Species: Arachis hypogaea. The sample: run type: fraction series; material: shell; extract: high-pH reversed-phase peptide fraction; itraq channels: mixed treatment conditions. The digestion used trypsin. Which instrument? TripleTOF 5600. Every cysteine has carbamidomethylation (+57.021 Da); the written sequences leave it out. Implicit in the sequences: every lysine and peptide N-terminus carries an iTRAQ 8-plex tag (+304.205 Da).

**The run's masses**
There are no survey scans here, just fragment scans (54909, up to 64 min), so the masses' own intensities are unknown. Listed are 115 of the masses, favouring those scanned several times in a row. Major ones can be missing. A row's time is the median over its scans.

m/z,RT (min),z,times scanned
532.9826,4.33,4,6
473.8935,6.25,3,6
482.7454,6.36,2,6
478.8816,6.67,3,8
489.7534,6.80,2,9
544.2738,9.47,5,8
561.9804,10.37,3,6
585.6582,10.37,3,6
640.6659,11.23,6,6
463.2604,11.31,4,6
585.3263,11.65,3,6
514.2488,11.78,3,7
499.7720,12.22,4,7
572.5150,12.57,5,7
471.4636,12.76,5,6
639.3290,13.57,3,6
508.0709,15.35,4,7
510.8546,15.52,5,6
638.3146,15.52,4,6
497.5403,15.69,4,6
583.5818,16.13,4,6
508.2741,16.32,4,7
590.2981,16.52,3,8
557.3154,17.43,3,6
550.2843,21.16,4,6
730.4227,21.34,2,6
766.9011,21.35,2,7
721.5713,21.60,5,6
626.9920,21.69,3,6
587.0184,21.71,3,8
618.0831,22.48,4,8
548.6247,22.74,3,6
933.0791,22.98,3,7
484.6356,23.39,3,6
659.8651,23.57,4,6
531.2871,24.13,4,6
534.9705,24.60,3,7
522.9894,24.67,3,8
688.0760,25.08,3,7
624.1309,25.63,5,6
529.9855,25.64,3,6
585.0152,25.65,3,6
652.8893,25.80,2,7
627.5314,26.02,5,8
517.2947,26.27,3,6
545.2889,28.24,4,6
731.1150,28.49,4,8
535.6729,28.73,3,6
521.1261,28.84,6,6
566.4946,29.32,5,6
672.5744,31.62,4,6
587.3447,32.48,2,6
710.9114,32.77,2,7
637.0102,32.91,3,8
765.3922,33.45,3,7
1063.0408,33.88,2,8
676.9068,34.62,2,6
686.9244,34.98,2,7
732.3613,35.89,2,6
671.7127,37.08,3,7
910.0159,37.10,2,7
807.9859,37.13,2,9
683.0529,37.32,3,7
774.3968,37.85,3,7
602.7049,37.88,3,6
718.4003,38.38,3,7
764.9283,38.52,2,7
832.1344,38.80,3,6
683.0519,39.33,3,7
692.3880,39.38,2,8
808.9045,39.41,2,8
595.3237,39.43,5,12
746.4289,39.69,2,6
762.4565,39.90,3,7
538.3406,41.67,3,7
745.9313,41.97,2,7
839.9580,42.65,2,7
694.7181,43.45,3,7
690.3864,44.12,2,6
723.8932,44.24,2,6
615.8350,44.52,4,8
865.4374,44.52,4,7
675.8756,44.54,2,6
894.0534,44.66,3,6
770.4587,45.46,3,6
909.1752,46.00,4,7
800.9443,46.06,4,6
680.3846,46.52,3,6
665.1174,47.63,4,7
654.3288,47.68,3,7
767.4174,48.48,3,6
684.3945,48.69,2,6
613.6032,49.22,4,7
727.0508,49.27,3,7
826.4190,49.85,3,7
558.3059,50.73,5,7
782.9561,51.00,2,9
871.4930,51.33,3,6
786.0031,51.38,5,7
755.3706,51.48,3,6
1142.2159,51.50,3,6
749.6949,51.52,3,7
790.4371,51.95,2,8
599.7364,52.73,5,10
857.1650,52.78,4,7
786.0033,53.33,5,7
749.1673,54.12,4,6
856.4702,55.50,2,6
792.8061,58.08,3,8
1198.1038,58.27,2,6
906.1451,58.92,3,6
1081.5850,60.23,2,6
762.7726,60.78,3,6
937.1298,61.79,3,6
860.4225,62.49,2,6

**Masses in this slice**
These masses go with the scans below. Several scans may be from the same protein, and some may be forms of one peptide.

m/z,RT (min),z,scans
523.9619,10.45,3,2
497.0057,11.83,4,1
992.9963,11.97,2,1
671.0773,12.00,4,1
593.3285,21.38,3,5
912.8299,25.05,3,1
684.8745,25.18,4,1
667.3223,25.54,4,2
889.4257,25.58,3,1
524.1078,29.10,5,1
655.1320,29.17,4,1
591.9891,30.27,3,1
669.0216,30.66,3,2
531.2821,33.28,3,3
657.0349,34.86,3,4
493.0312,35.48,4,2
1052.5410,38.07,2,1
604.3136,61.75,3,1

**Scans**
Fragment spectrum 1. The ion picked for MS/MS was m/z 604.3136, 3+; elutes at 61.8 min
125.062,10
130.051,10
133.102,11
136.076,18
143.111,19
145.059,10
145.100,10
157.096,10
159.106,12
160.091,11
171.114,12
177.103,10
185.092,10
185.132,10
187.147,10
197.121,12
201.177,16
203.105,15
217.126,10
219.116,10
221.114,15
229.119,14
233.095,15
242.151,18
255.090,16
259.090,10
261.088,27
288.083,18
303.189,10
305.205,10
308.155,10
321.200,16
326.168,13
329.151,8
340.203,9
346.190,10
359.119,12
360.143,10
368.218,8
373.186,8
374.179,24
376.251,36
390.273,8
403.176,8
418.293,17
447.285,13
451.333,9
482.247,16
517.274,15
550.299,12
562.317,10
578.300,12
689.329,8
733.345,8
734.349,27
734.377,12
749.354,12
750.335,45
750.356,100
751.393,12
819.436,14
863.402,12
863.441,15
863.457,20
Assigned peaks: 221.114 [y2] | 376.251 [b1] | 447.285 [b2] | 562.317 [b3] | 203.105 [y2-H2O]
Best hit: AAN(deam)GDIVAAIM(ox)ELTT (0.25)
From: NAC-A/B domain-containing protein (Ahy_A10g046983, A0A445B182), if the peptide is right

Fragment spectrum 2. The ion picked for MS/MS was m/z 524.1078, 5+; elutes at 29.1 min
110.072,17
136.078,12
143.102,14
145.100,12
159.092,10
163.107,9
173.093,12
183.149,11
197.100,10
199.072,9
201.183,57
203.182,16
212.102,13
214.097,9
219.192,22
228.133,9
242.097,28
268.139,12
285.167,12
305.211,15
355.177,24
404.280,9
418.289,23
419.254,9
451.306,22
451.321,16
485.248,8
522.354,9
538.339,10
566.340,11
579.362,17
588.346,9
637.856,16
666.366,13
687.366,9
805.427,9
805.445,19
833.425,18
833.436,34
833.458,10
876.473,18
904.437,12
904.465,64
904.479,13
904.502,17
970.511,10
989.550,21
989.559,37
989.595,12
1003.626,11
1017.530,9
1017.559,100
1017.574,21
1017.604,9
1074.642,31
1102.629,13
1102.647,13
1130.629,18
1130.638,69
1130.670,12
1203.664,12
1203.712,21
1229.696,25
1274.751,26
Assigned peaks: 451.321 [y1] | 1003.626 [y6] | 1074.642 [y7] | 1203.712 [y8] | 1274.751 [y9] | 419.254 [b1] | 833.436 [b4] | 904.479 [b5] | 1017.559 [b6] | 1130.638 [b7] | 1229.696 [b8] | 687.366 [b3-NH3] | 805.445 [a4] | 989.559 [a6] | 1102.647 [a7] | 285.167 [internal AGR] | 305.211 [tag ion]
Best hit: NREEALLVLAEAGRPLEK (0.99)
From: DYW domain-containing protein (Ahy_B03g067468, A0A445A6W8)

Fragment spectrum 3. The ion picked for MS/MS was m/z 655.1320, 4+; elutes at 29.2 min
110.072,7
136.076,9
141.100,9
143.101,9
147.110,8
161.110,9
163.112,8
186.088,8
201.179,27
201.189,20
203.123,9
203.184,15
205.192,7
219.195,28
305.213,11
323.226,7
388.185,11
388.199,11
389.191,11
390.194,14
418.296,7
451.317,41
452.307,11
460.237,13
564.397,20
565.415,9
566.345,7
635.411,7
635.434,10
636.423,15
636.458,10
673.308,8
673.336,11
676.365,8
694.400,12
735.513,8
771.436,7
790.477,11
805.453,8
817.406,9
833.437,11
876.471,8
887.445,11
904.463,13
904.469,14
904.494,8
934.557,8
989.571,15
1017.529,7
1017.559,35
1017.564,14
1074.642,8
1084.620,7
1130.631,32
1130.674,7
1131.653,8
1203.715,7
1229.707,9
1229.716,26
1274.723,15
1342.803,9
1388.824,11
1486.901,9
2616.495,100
Assigned peaks: 451.317 [y1] | 1074.642 [y7] | 1203.715 [y8] | 1274.723 [y9] | 1486.901 [y11] | 833.437 [b4] | 904.469 [b5] | 1017.564 [b6] | 1130.631 [b7] | 1229.716 [b8] | 1342.803 [b9] | 887.445 [b5-NH3] | 989.571 [a6] | 305.213 [tag ion]
Best hit: NREEALLVLAEAGRPLEK via the M+1 peak (0.98)
From: DYW domain-containing protein (Ahy_B03g067468, A0A445A6W8)

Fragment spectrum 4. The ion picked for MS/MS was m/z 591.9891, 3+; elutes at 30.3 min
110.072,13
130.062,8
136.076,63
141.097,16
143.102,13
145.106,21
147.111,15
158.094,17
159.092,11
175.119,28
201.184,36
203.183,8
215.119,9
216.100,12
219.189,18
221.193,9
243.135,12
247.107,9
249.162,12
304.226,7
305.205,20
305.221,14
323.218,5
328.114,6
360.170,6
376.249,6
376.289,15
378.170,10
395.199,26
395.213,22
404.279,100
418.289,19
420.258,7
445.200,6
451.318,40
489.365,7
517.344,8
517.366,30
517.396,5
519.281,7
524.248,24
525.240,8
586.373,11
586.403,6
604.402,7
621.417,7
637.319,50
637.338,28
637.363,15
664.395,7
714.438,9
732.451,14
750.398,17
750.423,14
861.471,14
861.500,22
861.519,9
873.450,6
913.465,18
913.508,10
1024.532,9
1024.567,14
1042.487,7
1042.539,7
Assigned peaks: 175.119 [y1] | 395.199 [y3] | 524.248 [y4] | 637.338 [y5] | 750.423 [y6] | 913.465 [y7] | 1042.539 [y8] | 404.279 [b1] | 517.366 [b2] | 604.402 [b3] | 732.451 [b4] | 861.500 [b5] | 1024.567 [b6] | 158.094 [y1-NH3] | 378.170 [y3-NH3] | 714.438 [b4-H2O] | 376.289 [a1] | 489.365 [a2] | 216.100 [internal SQ] | 243.135 [internal LE] | 519.281 [internal EYIL] | 136.076 [Imm-Y]
Best hit: VISQEYILEYGR (0.99)
From: adenine phosphoribosyltransferase (Ahy_B08g090354, A0A444Y023)

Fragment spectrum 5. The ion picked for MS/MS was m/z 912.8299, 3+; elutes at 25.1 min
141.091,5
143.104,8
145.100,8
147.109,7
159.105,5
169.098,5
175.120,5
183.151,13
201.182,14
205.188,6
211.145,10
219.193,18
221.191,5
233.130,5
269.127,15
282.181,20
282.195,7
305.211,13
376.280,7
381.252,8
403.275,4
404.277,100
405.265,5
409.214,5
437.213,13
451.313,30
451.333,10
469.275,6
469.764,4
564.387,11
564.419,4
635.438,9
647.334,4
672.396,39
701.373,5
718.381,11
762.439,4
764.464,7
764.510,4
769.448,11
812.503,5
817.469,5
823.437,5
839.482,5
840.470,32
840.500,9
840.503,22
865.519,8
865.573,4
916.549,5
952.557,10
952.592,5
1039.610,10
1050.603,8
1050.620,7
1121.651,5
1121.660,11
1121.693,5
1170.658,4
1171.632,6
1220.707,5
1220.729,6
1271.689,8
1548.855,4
Assigned peaks: 451.313 [y1] | 635.438 [y3] | 865.519 [y5] | 952.557 [y6] | 1271.689 [y9] | 404.277 [b1] | 672.396 [b4] | 769.448 [b5] | 1050.620 [b8] | 1121.660 [b9] | 1220.729 [b10] | 1548.855 [b14-H2O] | 376.280 [a1] | 169.098 [internal PA] | 183.151 [internal PI-CO] | 211.145 [internal PI] | 282.181 [internal API] | 437.213 [internal PGNPA] | 305.211 [tag ion]
Best hit: VPGNPAPIAVGSTTMSSTEALK (0.99)
From: SUI1 domain-containing protein (Ahy_A08g040719, A0A445C052)

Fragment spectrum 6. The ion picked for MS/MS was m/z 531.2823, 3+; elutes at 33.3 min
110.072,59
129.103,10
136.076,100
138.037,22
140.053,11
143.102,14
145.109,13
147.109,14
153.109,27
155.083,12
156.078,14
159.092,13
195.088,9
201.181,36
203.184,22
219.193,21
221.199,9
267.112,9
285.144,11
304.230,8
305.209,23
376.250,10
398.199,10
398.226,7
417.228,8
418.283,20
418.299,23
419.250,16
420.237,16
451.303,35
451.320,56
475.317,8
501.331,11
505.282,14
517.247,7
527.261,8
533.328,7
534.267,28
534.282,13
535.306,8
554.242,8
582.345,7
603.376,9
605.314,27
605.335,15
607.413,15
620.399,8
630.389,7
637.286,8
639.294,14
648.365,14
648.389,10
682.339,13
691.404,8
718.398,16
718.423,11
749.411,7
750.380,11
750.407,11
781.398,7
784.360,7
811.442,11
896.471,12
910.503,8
Assigned peaks: 156.078 [y1] | 398.199 [y3] | 682.339 [y5] | 781.398 [y6] | 418.299 [b1] | 648.389 [b3] | 811.442 [b4] | 910.503 [b5] | 267.112 [y2-H2O] | 517.247 [y4-H2O] | 501.331 [b2-H2O] | 630.389 [b3-H2O] | 620.399 [a3] | 527.261 [internal FHLE] | 110.072 [Imm-H] | 136.076 [Imm-Y]
Best hit: LTEYVFHLEH (0.98)
From: CSN8/PSMD8/EIF3K domain-containing protein (Ahy_B10g101335, A0A444WZB8)

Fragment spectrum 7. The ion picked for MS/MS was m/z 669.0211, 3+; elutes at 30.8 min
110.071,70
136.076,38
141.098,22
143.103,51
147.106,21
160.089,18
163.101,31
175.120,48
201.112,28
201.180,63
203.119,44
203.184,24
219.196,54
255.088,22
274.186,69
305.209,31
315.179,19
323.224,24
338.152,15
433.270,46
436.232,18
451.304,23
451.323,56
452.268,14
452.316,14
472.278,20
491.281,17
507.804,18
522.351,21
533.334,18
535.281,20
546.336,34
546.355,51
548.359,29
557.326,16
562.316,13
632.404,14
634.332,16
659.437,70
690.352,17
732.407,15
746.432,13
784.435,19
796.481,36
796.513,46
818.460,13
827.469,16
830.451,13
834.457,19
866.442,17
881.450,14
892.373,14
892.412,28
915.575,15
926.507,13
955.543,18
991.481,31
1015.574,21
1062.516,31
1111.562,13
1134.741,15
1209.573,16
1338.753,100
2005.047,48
Assigned peaks: 175.120 [y1] | 274.186 [y2] | 690.352 [y6] | 892.412 [y8] | 991.481 [y9] | 1062.516 [y10] | 1209.573 [y11] | 433.270 [b1] | 546.355 [b2] | 659.437 [b3] | 796.513 [b4] | 472.278 [b5++] | 507.804 [b6++] | 866.442 [b13++] | 110.071 [Imm-H]
Best hit: QLLHFAVSDVSDDVR (0.99)
From: 26S proteasome non-ATPase regulatory subunit 1 homolog (Ahy_B03g062436, A0A444ZUD7)

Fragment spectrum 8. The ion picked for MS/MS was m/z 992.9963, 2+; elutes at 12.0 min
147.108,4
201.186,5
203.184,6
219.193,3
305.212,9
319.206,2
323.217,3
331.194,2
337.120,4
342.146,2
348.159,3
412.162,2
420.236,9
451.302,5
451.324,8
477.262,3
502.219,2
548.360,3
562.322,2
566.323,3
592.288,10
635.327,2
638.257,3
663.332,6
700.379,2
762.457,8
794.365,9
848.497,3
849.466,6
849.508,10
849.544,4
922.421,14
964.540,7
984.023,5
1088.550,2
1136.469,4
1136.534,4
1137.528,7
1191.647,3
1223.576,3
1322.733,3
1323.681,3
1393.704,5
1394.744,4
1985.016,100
Assigned peaks: 451.324 [y1] | 762.457 [y4] | 849.508 [y5] | 964.540 [y6] | 1191.647 [y8] | 1393.704 [y10] | 420.236 [b1] | 477.262 [b2] | 592.288 [b3] | 663.332 [b4] | 794.365 [b5] | 922.421 [b6] | 1136.534 [b8] | 1223.576 [b9] | 635.327 [a4] | 984.023 [precursor-H2O++] | 1985.016 [precursor] | 305.212 [tag ion]
Best hit: DGDAMQVDSPVDK (0.99)
From: 26S proteasome non-ATPase regulatory subunit 1 homolog (Ahy_B03g062436, A0A444ZUD7)

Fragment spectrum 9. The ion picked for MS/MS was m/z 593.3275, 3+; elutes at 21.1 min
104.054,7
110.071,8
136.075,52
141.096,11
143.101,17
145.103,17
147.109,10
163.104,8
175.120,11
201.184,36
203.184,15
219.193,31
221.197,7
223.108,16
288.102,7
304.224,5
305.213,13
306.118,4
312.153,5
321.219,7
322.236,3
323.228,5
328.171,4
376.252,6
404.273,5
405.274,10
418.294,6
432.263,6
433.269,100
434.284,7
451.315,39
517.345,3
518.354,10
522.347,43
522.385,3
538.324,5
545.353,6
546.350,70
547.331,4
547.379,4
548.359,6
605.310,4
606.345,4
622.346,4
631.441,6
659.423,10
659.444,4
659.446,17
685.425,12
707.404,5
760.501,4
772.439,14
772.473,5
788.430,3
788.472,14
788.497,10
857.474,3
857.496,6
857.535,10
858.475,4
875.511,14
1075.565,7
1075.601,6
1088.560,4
Assigned peaks: 451.315 [y1] | 522.347 [y2] | 685.425 [y3] | 772.439 [y4] | 433.269 [b1] | 546.350 [b2] | 659.444 [b3] | 788.472 [b4] | 875.511 [b5] | 434.284 [y1-NH3] | 857.496 [b5-H2O] | 858.475 [b5-NH3] | 1075.565 [b7-H2O] | 405.274 [a1] | 518.354 [a2] | 631.441 [a3] | 104.054 [Imm-M] | 136.075 [Imm-Y] | 305.213 [tag ion]
Best hit: QIIESMSYAK (0.99)
From: Beta-hexosaminidase (Ahy_B09g099560, A0A444XU92)

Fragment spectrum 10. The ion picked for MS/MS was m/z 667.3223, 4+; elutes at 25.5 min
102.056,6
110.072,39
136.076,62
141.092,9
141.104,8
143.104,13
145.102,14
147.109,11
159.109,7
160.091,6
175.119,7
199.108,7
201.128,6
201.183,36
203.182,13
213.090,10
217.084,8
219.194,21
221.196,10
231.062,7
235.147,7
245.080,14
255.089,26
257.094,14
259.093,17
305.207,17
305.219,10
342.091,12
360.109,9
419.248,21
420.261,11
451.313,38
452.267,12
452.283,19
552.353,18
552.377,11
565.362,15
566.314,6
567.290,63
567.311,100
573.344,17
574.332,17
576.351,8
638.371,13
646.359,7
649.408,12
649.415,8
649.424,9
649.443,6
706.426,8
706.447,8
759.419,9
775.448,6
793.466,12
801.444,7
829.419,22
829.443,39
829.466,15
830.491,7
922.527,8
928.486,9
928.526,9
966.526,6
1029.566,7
Assigned peaks: 451.313 [y1] | 552.377 [y2] | 649.415 [y3] | 706.447 [y4] | 793.466 [y5] | 922.527 [y6] | 452.283 [b1] | 567.311 [b2] | 829.443 [b4] | 928.526 [b5] | 775.448 [y5-H2O] | 638.371 [a3] | 801.444 [a4] | 102.056 [Imm-E] | 136.076 [Imm-Y]
Best hit: FDVYVNDEDDEVESGPTK (0.99)
From: Tyrosinase copper-binding domain-containing protein (Ahy_B10g101017, A0A444WYG1)

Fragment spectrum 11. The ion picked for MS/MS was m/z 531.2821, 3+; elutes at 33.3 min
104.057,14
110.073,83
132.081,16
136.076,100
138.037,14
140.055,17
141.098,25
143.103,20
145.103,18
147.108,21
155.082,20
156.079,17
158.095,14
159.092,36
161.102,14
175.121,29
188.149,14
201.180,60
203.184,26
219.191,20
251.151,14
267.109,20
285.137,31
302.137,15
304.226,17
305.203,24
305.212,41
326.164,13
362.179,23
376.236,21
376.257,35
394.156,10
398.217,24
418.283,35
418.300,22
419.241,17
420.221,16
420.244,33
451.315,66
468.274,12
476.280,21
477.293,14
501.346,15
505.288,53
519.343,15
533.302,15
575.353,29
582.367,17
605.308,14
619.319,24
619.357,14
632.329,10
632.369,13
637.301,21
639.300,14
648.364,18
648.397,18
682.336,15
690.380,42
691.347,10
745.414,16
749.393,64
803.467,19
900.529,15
The same precursor as scan 6 and at about the same time. Shared peaks include that scan's b1, b3, y1 and y5.
Assigned peaks: 156.079 [y1] | 682.336 [y5] | 418.300 [b1] | 519.343 [b2] | 648.397 [b3] | 267.109 [y2-H2O] | 501.346 [b2-H2O] | 110.073 [Imm-H] | 136.076 [Imm-Y]
Best hit: LTEYVFHLEH (0.90)
From: CSN8/PSMD8/EIF3K domain-containing protein (Ahy_B10g101335, A0A444WZB8)

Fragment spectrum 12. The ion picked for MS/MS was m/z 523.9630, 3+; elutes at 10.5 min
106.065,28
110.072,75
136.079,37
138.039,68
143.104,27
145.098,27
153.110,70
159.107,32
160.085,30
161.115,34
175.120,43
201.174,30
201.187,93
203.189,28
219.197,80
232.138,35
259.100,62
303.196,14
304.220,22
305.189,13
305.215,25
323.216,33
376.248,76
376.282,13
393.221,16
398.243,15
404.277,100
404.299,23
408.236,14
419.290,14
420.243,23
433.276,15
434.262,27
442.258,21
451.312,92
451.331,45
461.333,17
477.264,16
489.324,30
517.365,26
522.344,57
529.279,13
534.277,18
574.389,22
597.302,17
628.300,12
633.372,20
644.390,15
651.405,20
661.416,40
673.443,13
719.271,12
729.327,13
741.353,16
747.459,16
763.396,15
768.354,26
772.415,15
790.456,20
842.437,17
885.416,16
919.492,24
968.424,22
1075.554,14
Assigned peaks: 451.312 [y1] | 522.344 [y2] | 651.405 [y3] | 404.277 [b1] | 517.365 [b2] | 574.389 [b3] | 661.416 [b4] | 790.456 [b5] | 919.492 [b6] | 633.372 [y3-H2O] | 763.396 [y4-NH3] | 376.282 [a1]
Best hit: VLGSEEEAK (0.99)
From: MORF/ORRM1/DAG-like MORF domain-containing protein (Ahy_A01g001011, A0A445EM34)

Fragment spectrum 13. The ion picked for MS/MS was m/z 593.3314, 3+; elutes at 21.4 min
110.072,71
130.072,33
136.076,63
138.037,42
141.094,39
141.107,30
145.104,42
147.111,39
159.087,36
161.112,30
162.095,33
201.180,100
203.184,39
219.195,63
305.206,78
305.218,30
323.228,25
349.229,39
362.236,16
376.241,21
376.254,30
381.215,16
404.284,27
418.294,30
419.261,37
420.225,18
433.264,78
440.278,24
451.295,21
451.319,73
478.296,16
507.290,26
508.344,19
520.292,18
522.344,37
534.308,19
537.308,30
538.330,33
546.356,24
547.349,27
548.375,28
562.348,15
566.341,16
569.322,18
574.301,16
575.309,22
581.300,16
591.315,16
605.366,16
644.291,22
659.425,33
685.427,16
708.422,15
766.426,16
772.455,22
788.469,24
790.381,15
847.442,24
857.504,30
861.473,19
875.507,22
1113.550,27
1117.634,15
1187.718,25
The same precursor as scan 9 and at about the same time. Recurring here: scan 9's b1, b2, b4, b5, y1, y3 and y4.
Assigned peaks: 451.319 [y1] | 685.427 [y3] | 772.455 [y4] | 433.264 [b1] | 546.356 [b2] | 788.469 [b4] | 875.507 [b5] | 857.504 [b5-H2O] | 136.076 [Imm-Y]
Best hit: QIIESMSYAK (0.99)
From: Beta-hexosaminidase (Ahy_B09g099560, A0A444XU92)

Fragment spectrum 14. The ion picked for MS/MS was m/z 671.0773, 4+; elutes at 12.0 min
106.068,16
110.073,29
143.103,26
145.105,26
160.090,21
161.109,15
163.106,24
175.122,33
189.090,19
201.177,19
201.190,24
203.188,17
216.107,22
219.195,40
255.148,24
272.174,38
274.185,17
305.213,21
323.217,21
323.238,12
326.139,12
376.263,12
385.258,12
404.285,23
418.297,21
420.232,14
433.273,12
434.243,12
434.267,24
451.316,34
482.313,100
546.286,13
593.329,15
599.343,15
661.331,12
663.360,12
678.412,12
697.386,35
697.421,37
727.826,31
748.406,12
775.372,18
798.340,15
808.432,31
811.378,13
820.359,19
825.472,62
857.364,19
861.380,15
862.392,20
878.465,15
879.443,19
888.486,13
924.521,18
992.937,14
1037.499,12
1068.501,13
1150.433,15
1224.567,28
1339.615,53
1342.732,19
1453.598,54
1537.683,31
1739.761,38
Assigned peaks: 175.122 [y1] | 272.174 [y2] | 385.258 [y3] | 482.313 [y4] | 697.386 [y6] | 825.472 [y7] | 924.521 [y8] | 1224.567 [b7] | 1339.615 [b8] | 727.826 [b9++] | 992.937 [b14++] | 255.148 [y2-NH3] | 808.432 [y7-NH3] | 546.286 [b6-H2O++] | 1537.683 [b10-H2O] | 820.359 [b11-NH3++] | 1739.761 [b12-H2O] | 305.213 [tag ion]
Best hit: EFDRQEDDDTTTVQSQPLPR (0.99)
From: Suppressor of forked domain-containing protein (Ahy_B10g106102, A0A444X9U5)

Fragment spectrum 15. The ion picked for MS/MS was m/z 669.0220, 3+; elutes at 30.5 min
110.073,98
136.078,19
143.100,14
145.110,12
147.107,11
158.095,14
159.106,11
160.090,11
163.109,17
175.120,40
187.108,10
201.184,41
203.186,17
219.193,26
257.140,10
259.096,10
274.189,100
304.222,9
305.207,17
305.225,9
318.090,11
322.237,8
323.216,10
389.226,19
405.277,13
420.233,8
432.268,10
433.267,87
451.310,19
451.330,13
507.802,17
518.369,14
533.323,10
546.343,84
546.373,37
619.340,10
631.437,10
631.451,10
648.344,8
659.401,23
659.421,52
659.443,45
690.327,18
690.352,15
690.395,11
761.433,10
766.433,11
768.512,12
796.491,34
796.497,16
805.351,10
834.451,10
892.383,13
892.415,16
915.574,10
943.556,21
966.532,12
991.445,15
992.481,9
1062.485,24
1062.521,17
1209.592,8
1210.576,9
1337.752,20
The same precursor as scan 7 and at about the same time. Recurring here: scan 7's b4, b6++, y1, y2, y6, y8, y10 and y11.
Assigned peaks: 175.120 [y1] | 274.189 [y2] | 690.352 [y6] | 892.415 [y8] | 1062.521 [y10] | 1209.592 [y11] | 433.267 [b1] | 659.443 [b3] | 796.497 [b4] | 943.556 [b5] | 507.802 [b6++] | 158.095 [y1-NH3] | 405.277 [a1] | 518.369 [a2] | 631.451 [a3] | 768.512 [a4] | 915.574 [a5] | 110.073 [Imm-H]
Best hit: QLLHFAVSDVSDDVR (0.99)
From: 26S proteasome non-ATPase regulatory subunit 1 homolog (Ahy_B03g062436, A0A444ZUD7)

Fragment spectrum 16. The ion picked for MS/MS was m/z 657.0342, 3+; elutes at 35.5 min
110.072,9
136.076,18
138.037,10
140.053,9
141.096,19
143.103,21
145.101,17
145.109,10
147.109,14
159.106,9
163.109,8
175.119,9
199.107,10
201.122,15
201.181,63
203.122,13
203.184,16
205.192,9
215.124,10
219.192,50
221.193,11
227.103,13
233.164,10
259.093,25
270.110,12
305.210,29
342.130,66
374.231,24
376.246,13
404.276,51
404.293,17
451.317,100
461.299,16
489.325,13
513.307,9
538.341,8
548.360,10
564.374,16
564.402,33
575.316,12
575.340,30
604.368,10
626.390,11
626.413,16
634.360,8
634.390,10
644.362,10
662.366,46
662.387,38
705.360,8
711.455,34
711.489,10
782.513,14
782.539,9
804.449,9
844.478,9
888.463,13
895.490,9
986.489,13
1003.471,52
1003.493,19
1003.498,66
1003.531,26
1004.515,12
Assigned peaks: 451.317 [y1] | 564.402 [y2] | 782.513 [y4] | 404.276 [b1] | 461.299 [b2] | 575.340 [b3] | 662.387 [b4] | 888.463 [b6] | 1003.498 [b7] | 644.362 [b4-H2O] | 986.489 [b7-NH3] | 342.130 [internal PED] | 305.210 [tag ion]
Best hit: VGNSPEDIAAFLK (0.99)
From: SEC7 domain-containing protein (Ahy_B04g071711, A0A444ZLF4)

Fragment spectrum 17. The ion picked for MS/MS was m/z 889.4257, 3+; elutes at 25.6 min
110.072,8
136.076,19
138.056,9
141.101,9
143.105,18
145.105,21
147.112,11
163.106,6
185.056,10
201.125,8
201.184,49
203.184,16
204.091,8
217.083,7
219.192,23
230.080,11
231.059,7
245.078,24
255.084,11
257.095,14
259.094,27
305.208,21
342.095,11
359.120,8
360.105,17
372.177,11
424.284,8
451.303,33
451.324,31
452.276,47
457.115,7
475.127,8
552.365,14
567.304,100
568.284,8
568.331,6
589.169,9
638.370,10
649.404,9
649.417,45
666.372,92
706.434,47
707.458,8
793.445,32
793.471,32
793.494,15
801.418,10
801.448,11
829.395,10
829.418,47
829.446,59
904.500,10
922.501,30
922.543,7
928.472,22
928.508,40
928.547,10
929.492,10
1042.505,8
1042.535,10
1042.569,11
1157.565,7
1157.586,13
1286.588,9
Same neutral mass as scan 10, at another charge and at about the same time. Recurring here: that scan's b2, b4, b5, y1, y2, y3, y4 and y5.
Assigned peaks: 451.324 [y1] | 552.365 [y2] | 649.417 [y3] | 706.434 [y4] | 793.471 [y5] | 922.501 [y6] | 452.276 [b1] | 567.304 [b2] | 666.372 [b3] | 829.446 [b4] | 928.508 [b5] | 1042.535 [b6] | 1157.586 [b7] | 904.500 [y6-H2O] | 424.284 [a1] | 638.370 [a3] | 801.448 [a4] | 217.083 [internal ES] | 231.059 [internal DD] | 245.078 [internal DE] | 342.095 [internal DED-H2O] | 359.120 [internal NDE] | 360.105 [internal DED] | 475.127 [internal DEDD] | 136.076 [Imm-Y]
Best hit: FDVYVNDEDDEVESGPTK (0.99)
From: Tyrosinase copper-binding domain-containing protein (Ahy_B10g101017, A0A444WYG1)

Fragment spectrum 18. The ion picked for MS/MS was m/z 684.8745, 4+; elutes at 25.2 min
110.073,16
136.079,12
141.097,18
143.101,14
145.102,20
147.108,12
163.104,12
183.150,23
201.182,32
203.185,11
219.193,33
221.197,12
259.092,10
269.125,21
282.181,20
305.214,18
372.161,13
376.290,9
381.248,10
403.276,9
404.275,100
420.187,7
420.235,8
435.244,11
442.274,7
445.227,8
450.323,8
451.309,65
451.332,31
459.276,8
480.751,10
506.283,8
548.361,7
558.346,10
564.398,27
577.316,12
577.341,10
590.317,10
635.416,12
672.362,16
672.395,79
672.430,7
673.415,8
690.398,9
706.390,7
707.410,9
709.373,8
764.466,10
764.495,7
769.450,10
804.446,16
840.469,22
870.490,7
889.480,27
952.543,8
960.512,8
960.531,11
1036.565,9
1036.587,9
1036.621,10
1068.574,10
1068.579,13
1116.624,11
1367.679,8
The same neutral mass as scan 5, at another charge and at about the same time. The peaks in common include scan 5's b1, b4, b5, y1 and y6.
Assigned peaks: 451.309 [y1] | 564.398 [y2] | 764.495 [y4] | 952.543 [y6] | 404.275 [b1] | 558.346 [b3] | 672.395 [b4] | 769.450 [b5] | 840.469 [b6] | 577.316 [y8-NH3++] | 376.290 [a1] | 269.125 [internal PGN] | 282.181 [internal API] | 381.248 [internal PIAV]
Best hit: VPGNPAPIAVGSTTMSSTEALK (0.90)
From: SUI1 domain-containing protein (Ahy_A08g040719, A0A445C052)

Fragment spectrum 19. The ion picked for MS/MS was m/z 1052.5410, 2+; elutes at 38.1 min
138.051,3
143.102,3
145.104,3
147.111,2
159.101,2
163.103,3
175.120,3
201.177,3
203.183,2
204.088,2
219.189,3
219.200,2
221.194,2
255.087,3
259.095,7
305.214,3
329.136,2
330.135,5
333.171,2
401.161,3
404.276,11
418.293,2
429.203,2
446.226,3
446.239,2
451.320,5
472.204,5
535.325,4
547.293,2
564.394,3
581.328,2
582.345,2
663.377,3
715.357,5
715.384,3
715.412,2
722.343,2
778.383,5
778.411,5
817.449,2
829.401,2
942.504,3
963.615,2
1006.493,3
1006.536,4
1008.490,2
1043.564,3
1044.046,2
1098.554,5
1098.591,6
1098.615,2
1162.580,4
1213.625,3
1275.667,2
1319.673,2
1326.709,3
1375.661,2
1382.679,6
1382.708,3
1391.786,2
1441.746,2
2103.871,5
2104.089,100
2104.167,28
Assigned peaks: 175.120 [y1] | 446.239 [y4] | 547.293 [y5] | 715.384 [y7] | 829.401 [y8] | 942.504 [y9] | 1098.591 [y11] | 1213.625 [y12] | 1326.709 [y13] | 1441.746 [y14] | 404.276 [b1] | 535.325 [b2] | 663.377 [b3] | 778.411 [b4] | 1006.536 [b6] | 1275.667 [b9] | 429.203 [y4-NH3] | 1043.564 [precursor-H2O++] | 1044.046 [precursor-NH3++] | 472.204 [internal QDID] | 305.214 [tag ion]
Best hit: VMQDIDGVLNPATPSSR (0.99)
From: SEC7 domain-containing protein (Ahy_B04g071711, A0A444ZLF4)

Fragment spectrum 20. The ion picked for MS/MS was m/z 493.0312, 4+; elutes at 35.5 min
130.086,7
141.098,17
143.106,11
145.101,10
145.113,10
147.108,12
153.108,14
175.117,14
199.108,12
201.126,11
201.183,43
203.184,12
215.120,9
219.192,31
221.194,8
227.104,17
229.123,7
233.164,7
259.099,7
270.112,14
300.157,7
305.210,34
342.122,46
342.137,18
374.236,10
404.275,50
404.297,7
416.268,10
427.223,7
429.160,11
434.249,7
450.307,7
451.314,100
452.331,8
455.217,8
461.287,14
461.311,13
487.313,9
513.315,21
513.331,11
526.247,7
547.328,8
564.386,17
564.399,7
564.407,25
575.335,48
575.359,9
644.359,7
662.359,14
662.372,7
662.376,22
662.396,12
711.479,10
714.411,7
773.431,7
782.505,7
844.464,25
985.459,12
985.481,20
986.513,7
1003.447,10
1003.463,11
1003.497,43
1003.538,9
The same neutral mass as scan 16, at another charge and at about the same time. The peaks in common include scan 16's b1, b3, b4, b7, y1, y2 and y4.
Assigned peaks: 451.314 [y1] | 564.399 [y2] | 711.479 [y3] | 782.505 [y4] | 404.275 [b1] | 461.311 [b2] | 575.335 [b3] | 662.376 [b4] | 1003.497 [b7] | 644.359 [b4-H2O] | 985.481 [b7-H2O] | 300.157 [internal DIA] | 429.160 [internal SPED] | 526.247 [internal PEDIA] | 305.210 [tag ion]
Best hit: VGNSPEDIAAFLK (0.99)
From: SEC7 domain-containing protein (Ahy_B04g071711, A0A444ZLF4)

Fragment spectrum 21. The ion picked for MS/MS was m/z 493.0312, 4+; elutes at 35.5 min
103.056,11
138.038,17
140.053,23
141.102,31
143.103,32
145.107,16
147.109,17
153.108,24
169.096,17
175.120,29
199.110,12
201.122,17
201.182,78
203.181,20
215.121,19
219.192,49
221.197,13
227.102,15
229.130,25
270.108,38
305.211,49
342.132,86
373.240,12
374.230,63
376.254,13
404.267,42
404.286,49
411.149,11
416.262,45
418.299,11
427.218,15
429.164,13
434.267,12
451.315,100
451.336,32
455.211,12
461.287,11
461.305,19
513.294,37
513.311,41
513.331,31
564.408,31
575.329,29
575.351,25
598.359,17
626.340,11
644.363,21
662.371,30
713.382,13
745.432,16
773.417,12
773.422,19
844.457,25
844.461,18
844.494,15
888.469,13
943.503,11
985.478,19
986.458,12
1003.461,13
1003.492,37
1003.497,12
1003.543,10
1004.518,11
Same precursor as scan 20 and at about the same time. Recurring here: that scan's b2, b4, b7, y1 and y2.
Assigned peaks: 451.315 [y1] | 564.408 [y2] | 404.286 [b1] | 461.305 [b2] | 575.351 [b3] | 662.371 [b4] | 888.469 [b6] | 1003.497 [b7] | 644.363 [b4-H2O] | 985.478 [b7-H2O] | 986.458 [b7-NH3] | 342.132 [internal PED] | 429.164 [internal SPED] | 455.211 [internal PEDI] | 305.211 [tag ion]
Best hit: VGNSPEDIAAFLK (0.99)
From: SEC7 domain-containing protein (Ahy_B04g071711, A0A444ZLF4)

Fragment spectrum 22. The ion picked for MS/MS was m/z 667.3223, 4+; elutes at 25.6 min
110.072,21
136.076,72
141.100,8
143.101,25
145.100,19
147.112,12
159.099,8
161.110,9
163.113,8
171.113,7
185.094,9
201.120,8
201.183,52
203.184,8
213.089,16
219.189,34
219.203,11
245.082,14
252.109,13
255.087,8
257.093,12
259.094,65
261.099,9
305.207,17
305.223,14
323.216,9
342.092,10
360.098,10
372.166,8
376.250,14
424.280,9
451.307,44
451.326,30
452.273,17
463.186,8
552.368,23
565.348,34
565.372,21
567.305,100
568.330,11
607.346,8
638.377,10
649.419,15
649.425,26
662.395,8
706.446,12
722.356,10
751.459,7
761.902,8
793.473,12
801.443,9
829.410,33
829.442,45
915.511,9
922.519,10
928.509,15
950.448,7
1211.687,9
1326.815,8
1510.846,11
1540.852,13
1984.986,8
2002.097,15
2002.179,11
The same precursor as scan 10 and at about the same time. Recurring here: that scan's b2, b4, b5, y2, y3, y4, y5 and y6.
Assigned peaks: 552.368 [y2] | 649.419 [y3] | 706.446 [y4] | 793.473 [y5] | 922.519 [y6] | 567.305 [b2] | 829.442 [b4] | 928.509 [b5] | 638.377 [a3] | 801.443 [a4] | 136.076 [Imm-Y]
Best hit: FDVYVNDEDDEVESGPTK (0.99)
From: Tyrosinase copper-binding domain-containing protein (Ahy_B10g101017, A0A444WYG1)

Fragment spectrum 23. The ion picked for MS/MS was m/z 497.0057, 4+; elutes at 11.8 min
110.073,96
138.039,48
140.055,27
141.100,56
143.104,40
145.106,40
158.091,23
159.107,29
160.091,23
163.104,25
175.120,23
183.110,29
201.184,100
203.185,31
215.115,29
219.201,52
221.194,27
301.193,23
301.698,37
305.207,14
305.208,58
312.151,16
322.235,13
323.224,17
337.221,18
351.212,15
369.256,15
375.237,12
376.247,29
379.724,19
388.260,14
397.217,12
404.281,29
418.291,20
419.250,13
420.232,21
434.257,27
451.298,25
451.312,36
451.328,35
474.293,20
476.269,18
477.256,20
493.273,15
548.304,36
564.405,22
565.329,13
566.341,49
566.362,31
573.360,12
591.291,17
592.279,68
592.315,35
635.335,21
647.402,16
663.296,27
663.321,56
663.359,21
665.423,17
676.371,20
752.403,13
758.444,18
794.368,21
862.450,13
The same neutral mass as scan 8, in a different charge state and at about the same time. Shared peaks include that scan's b1, b2, b3, b4, b5 and y1.
Assigned peaks: 451.312 [y1] | 566.341 [y2] | 665.423 [y3] | 420.232 [b1] | 477.256 [b2] | 592.279 [b3] | 663.321 [b4] | 794.368 [b5] | 647.402 [y3-H2O] | 305.208 [tag ion]
Best hit: DGDAMQVDSPVDK (0.99)
From: 26S proteasome non-ATPase regulatory subunit 1 homolog (Ahy_B03g062436, A0A444ZUD7)

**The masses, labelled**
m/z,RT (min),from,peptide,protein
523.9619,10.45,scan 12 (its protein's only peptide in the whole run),VLGSEEEAK,MORF/ORRM1/DAG-like MORF domain-containing protein (A0A445EM34) (rests on one peptide)
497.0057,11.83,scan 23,DGDAMQVDSPVDK,26S proteasome non-ATPase regulatory subunit 1 homolog (A0A444ZUD7)
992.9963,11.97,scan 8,DGDAMQVDSPVDK,26S proteasome non-ATPase regulatory subunit 1 homolog (A0A444ZUD7)
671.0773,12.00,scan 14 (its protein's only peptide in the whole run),EFDRQEDDDTTTVQSQPLPR,Suppressor of forked domain-containing protein (A0A444X9U5) (rests on one peptide)
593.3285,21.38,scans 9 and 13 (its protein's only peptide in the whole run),QIIESMSYAK,Beta-hexosaminidase (A0A444XU92) (rests on one peptide)
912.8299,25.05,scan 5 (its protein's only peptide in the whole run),VPGNPAPIAVGSTTMSSTEALK,SUI1 domain-containing protein (A0A445C052) (rests on one peptide)
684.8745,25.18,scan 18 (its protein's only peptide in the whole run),VPGNPAPIAVGSTTMSSTEALK,SUI1 domain-containing protein (A0A445C052) (rests on one peptide)
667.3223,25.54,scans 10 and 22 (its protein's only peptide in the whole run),FDVYVNDEDDEVESGPTK,Tyrosinase copper-binding domain-containing protein (A0A444WYG1) (rests on one peptide)
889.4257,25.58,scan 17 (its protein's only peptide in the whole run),FDVYVNDEDDEVESGPTK,Tyrosinase copper-binding domain-containing protein (A0A444WYG1) (rests on one peptide)
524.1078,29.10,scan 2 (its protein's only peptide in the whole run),NREEALLVLAEAGRPLEK,DYW domain-containing protein (A0A445A6W8) (rests on one peptide)
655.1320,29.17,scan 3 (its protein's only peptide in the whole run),NREEALLVLAEAGRPLEK via the M+1 peak,DYW domain-containing protein (A0A445A6W8) (rests on one peptide)
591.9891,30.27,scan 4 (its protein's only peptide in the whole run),VISQEYILEYGR,adenine phosphoribosyltransferase (A0A444Y023) (rests on one peptide)
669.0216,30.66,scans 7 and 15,QLLHFAVSDVSDDVR,26S proteasome non-ATPase regulatory subunit 1 homolog (A0A444ZUD7)
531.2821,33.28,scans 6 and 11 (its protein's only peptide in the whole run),LTEYVFHLEH,CSN8/PSMD8/EIF3K domain-containing protein (A0A444WZB8) (rests on one peptide)
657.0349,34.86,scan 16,VGNSPEDIAAFLK,SEC7 domain-containing protein (A0A444ZLF4)
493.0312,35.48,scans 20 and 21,VGNSPEDIAAFLK,SEC7 domain-containing protein (A0A444ZLF4)
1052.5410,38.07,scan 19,VMQDIDGVLNPATPSSR,SEC7 domain-containing protein (A0A444ZLF4)
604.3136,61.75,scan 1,AAN(deam)GDIVAAIM(ox)ELTT (only a guess),"NAC-A/B domain-containing protein (A0A445B182), if the peptide is right"

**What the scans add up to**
- Scans 7, 8, 15 and 23: 2 peptides of 26S proteasome non-ATPase regulatory subunit 1 homolog (Ahy_B03g062436, A0A444ZUD7). These scans cover residues 640-654 and 915-927 of its 1027 residues.
- Scans 16, 19, 20 and 21: 2 peptides of SEC7 domain-containing protein (Ahy_B04g071711, A0A444ZLF4). These scans cover residues 261-277 and 654-666 of its 1793 residues.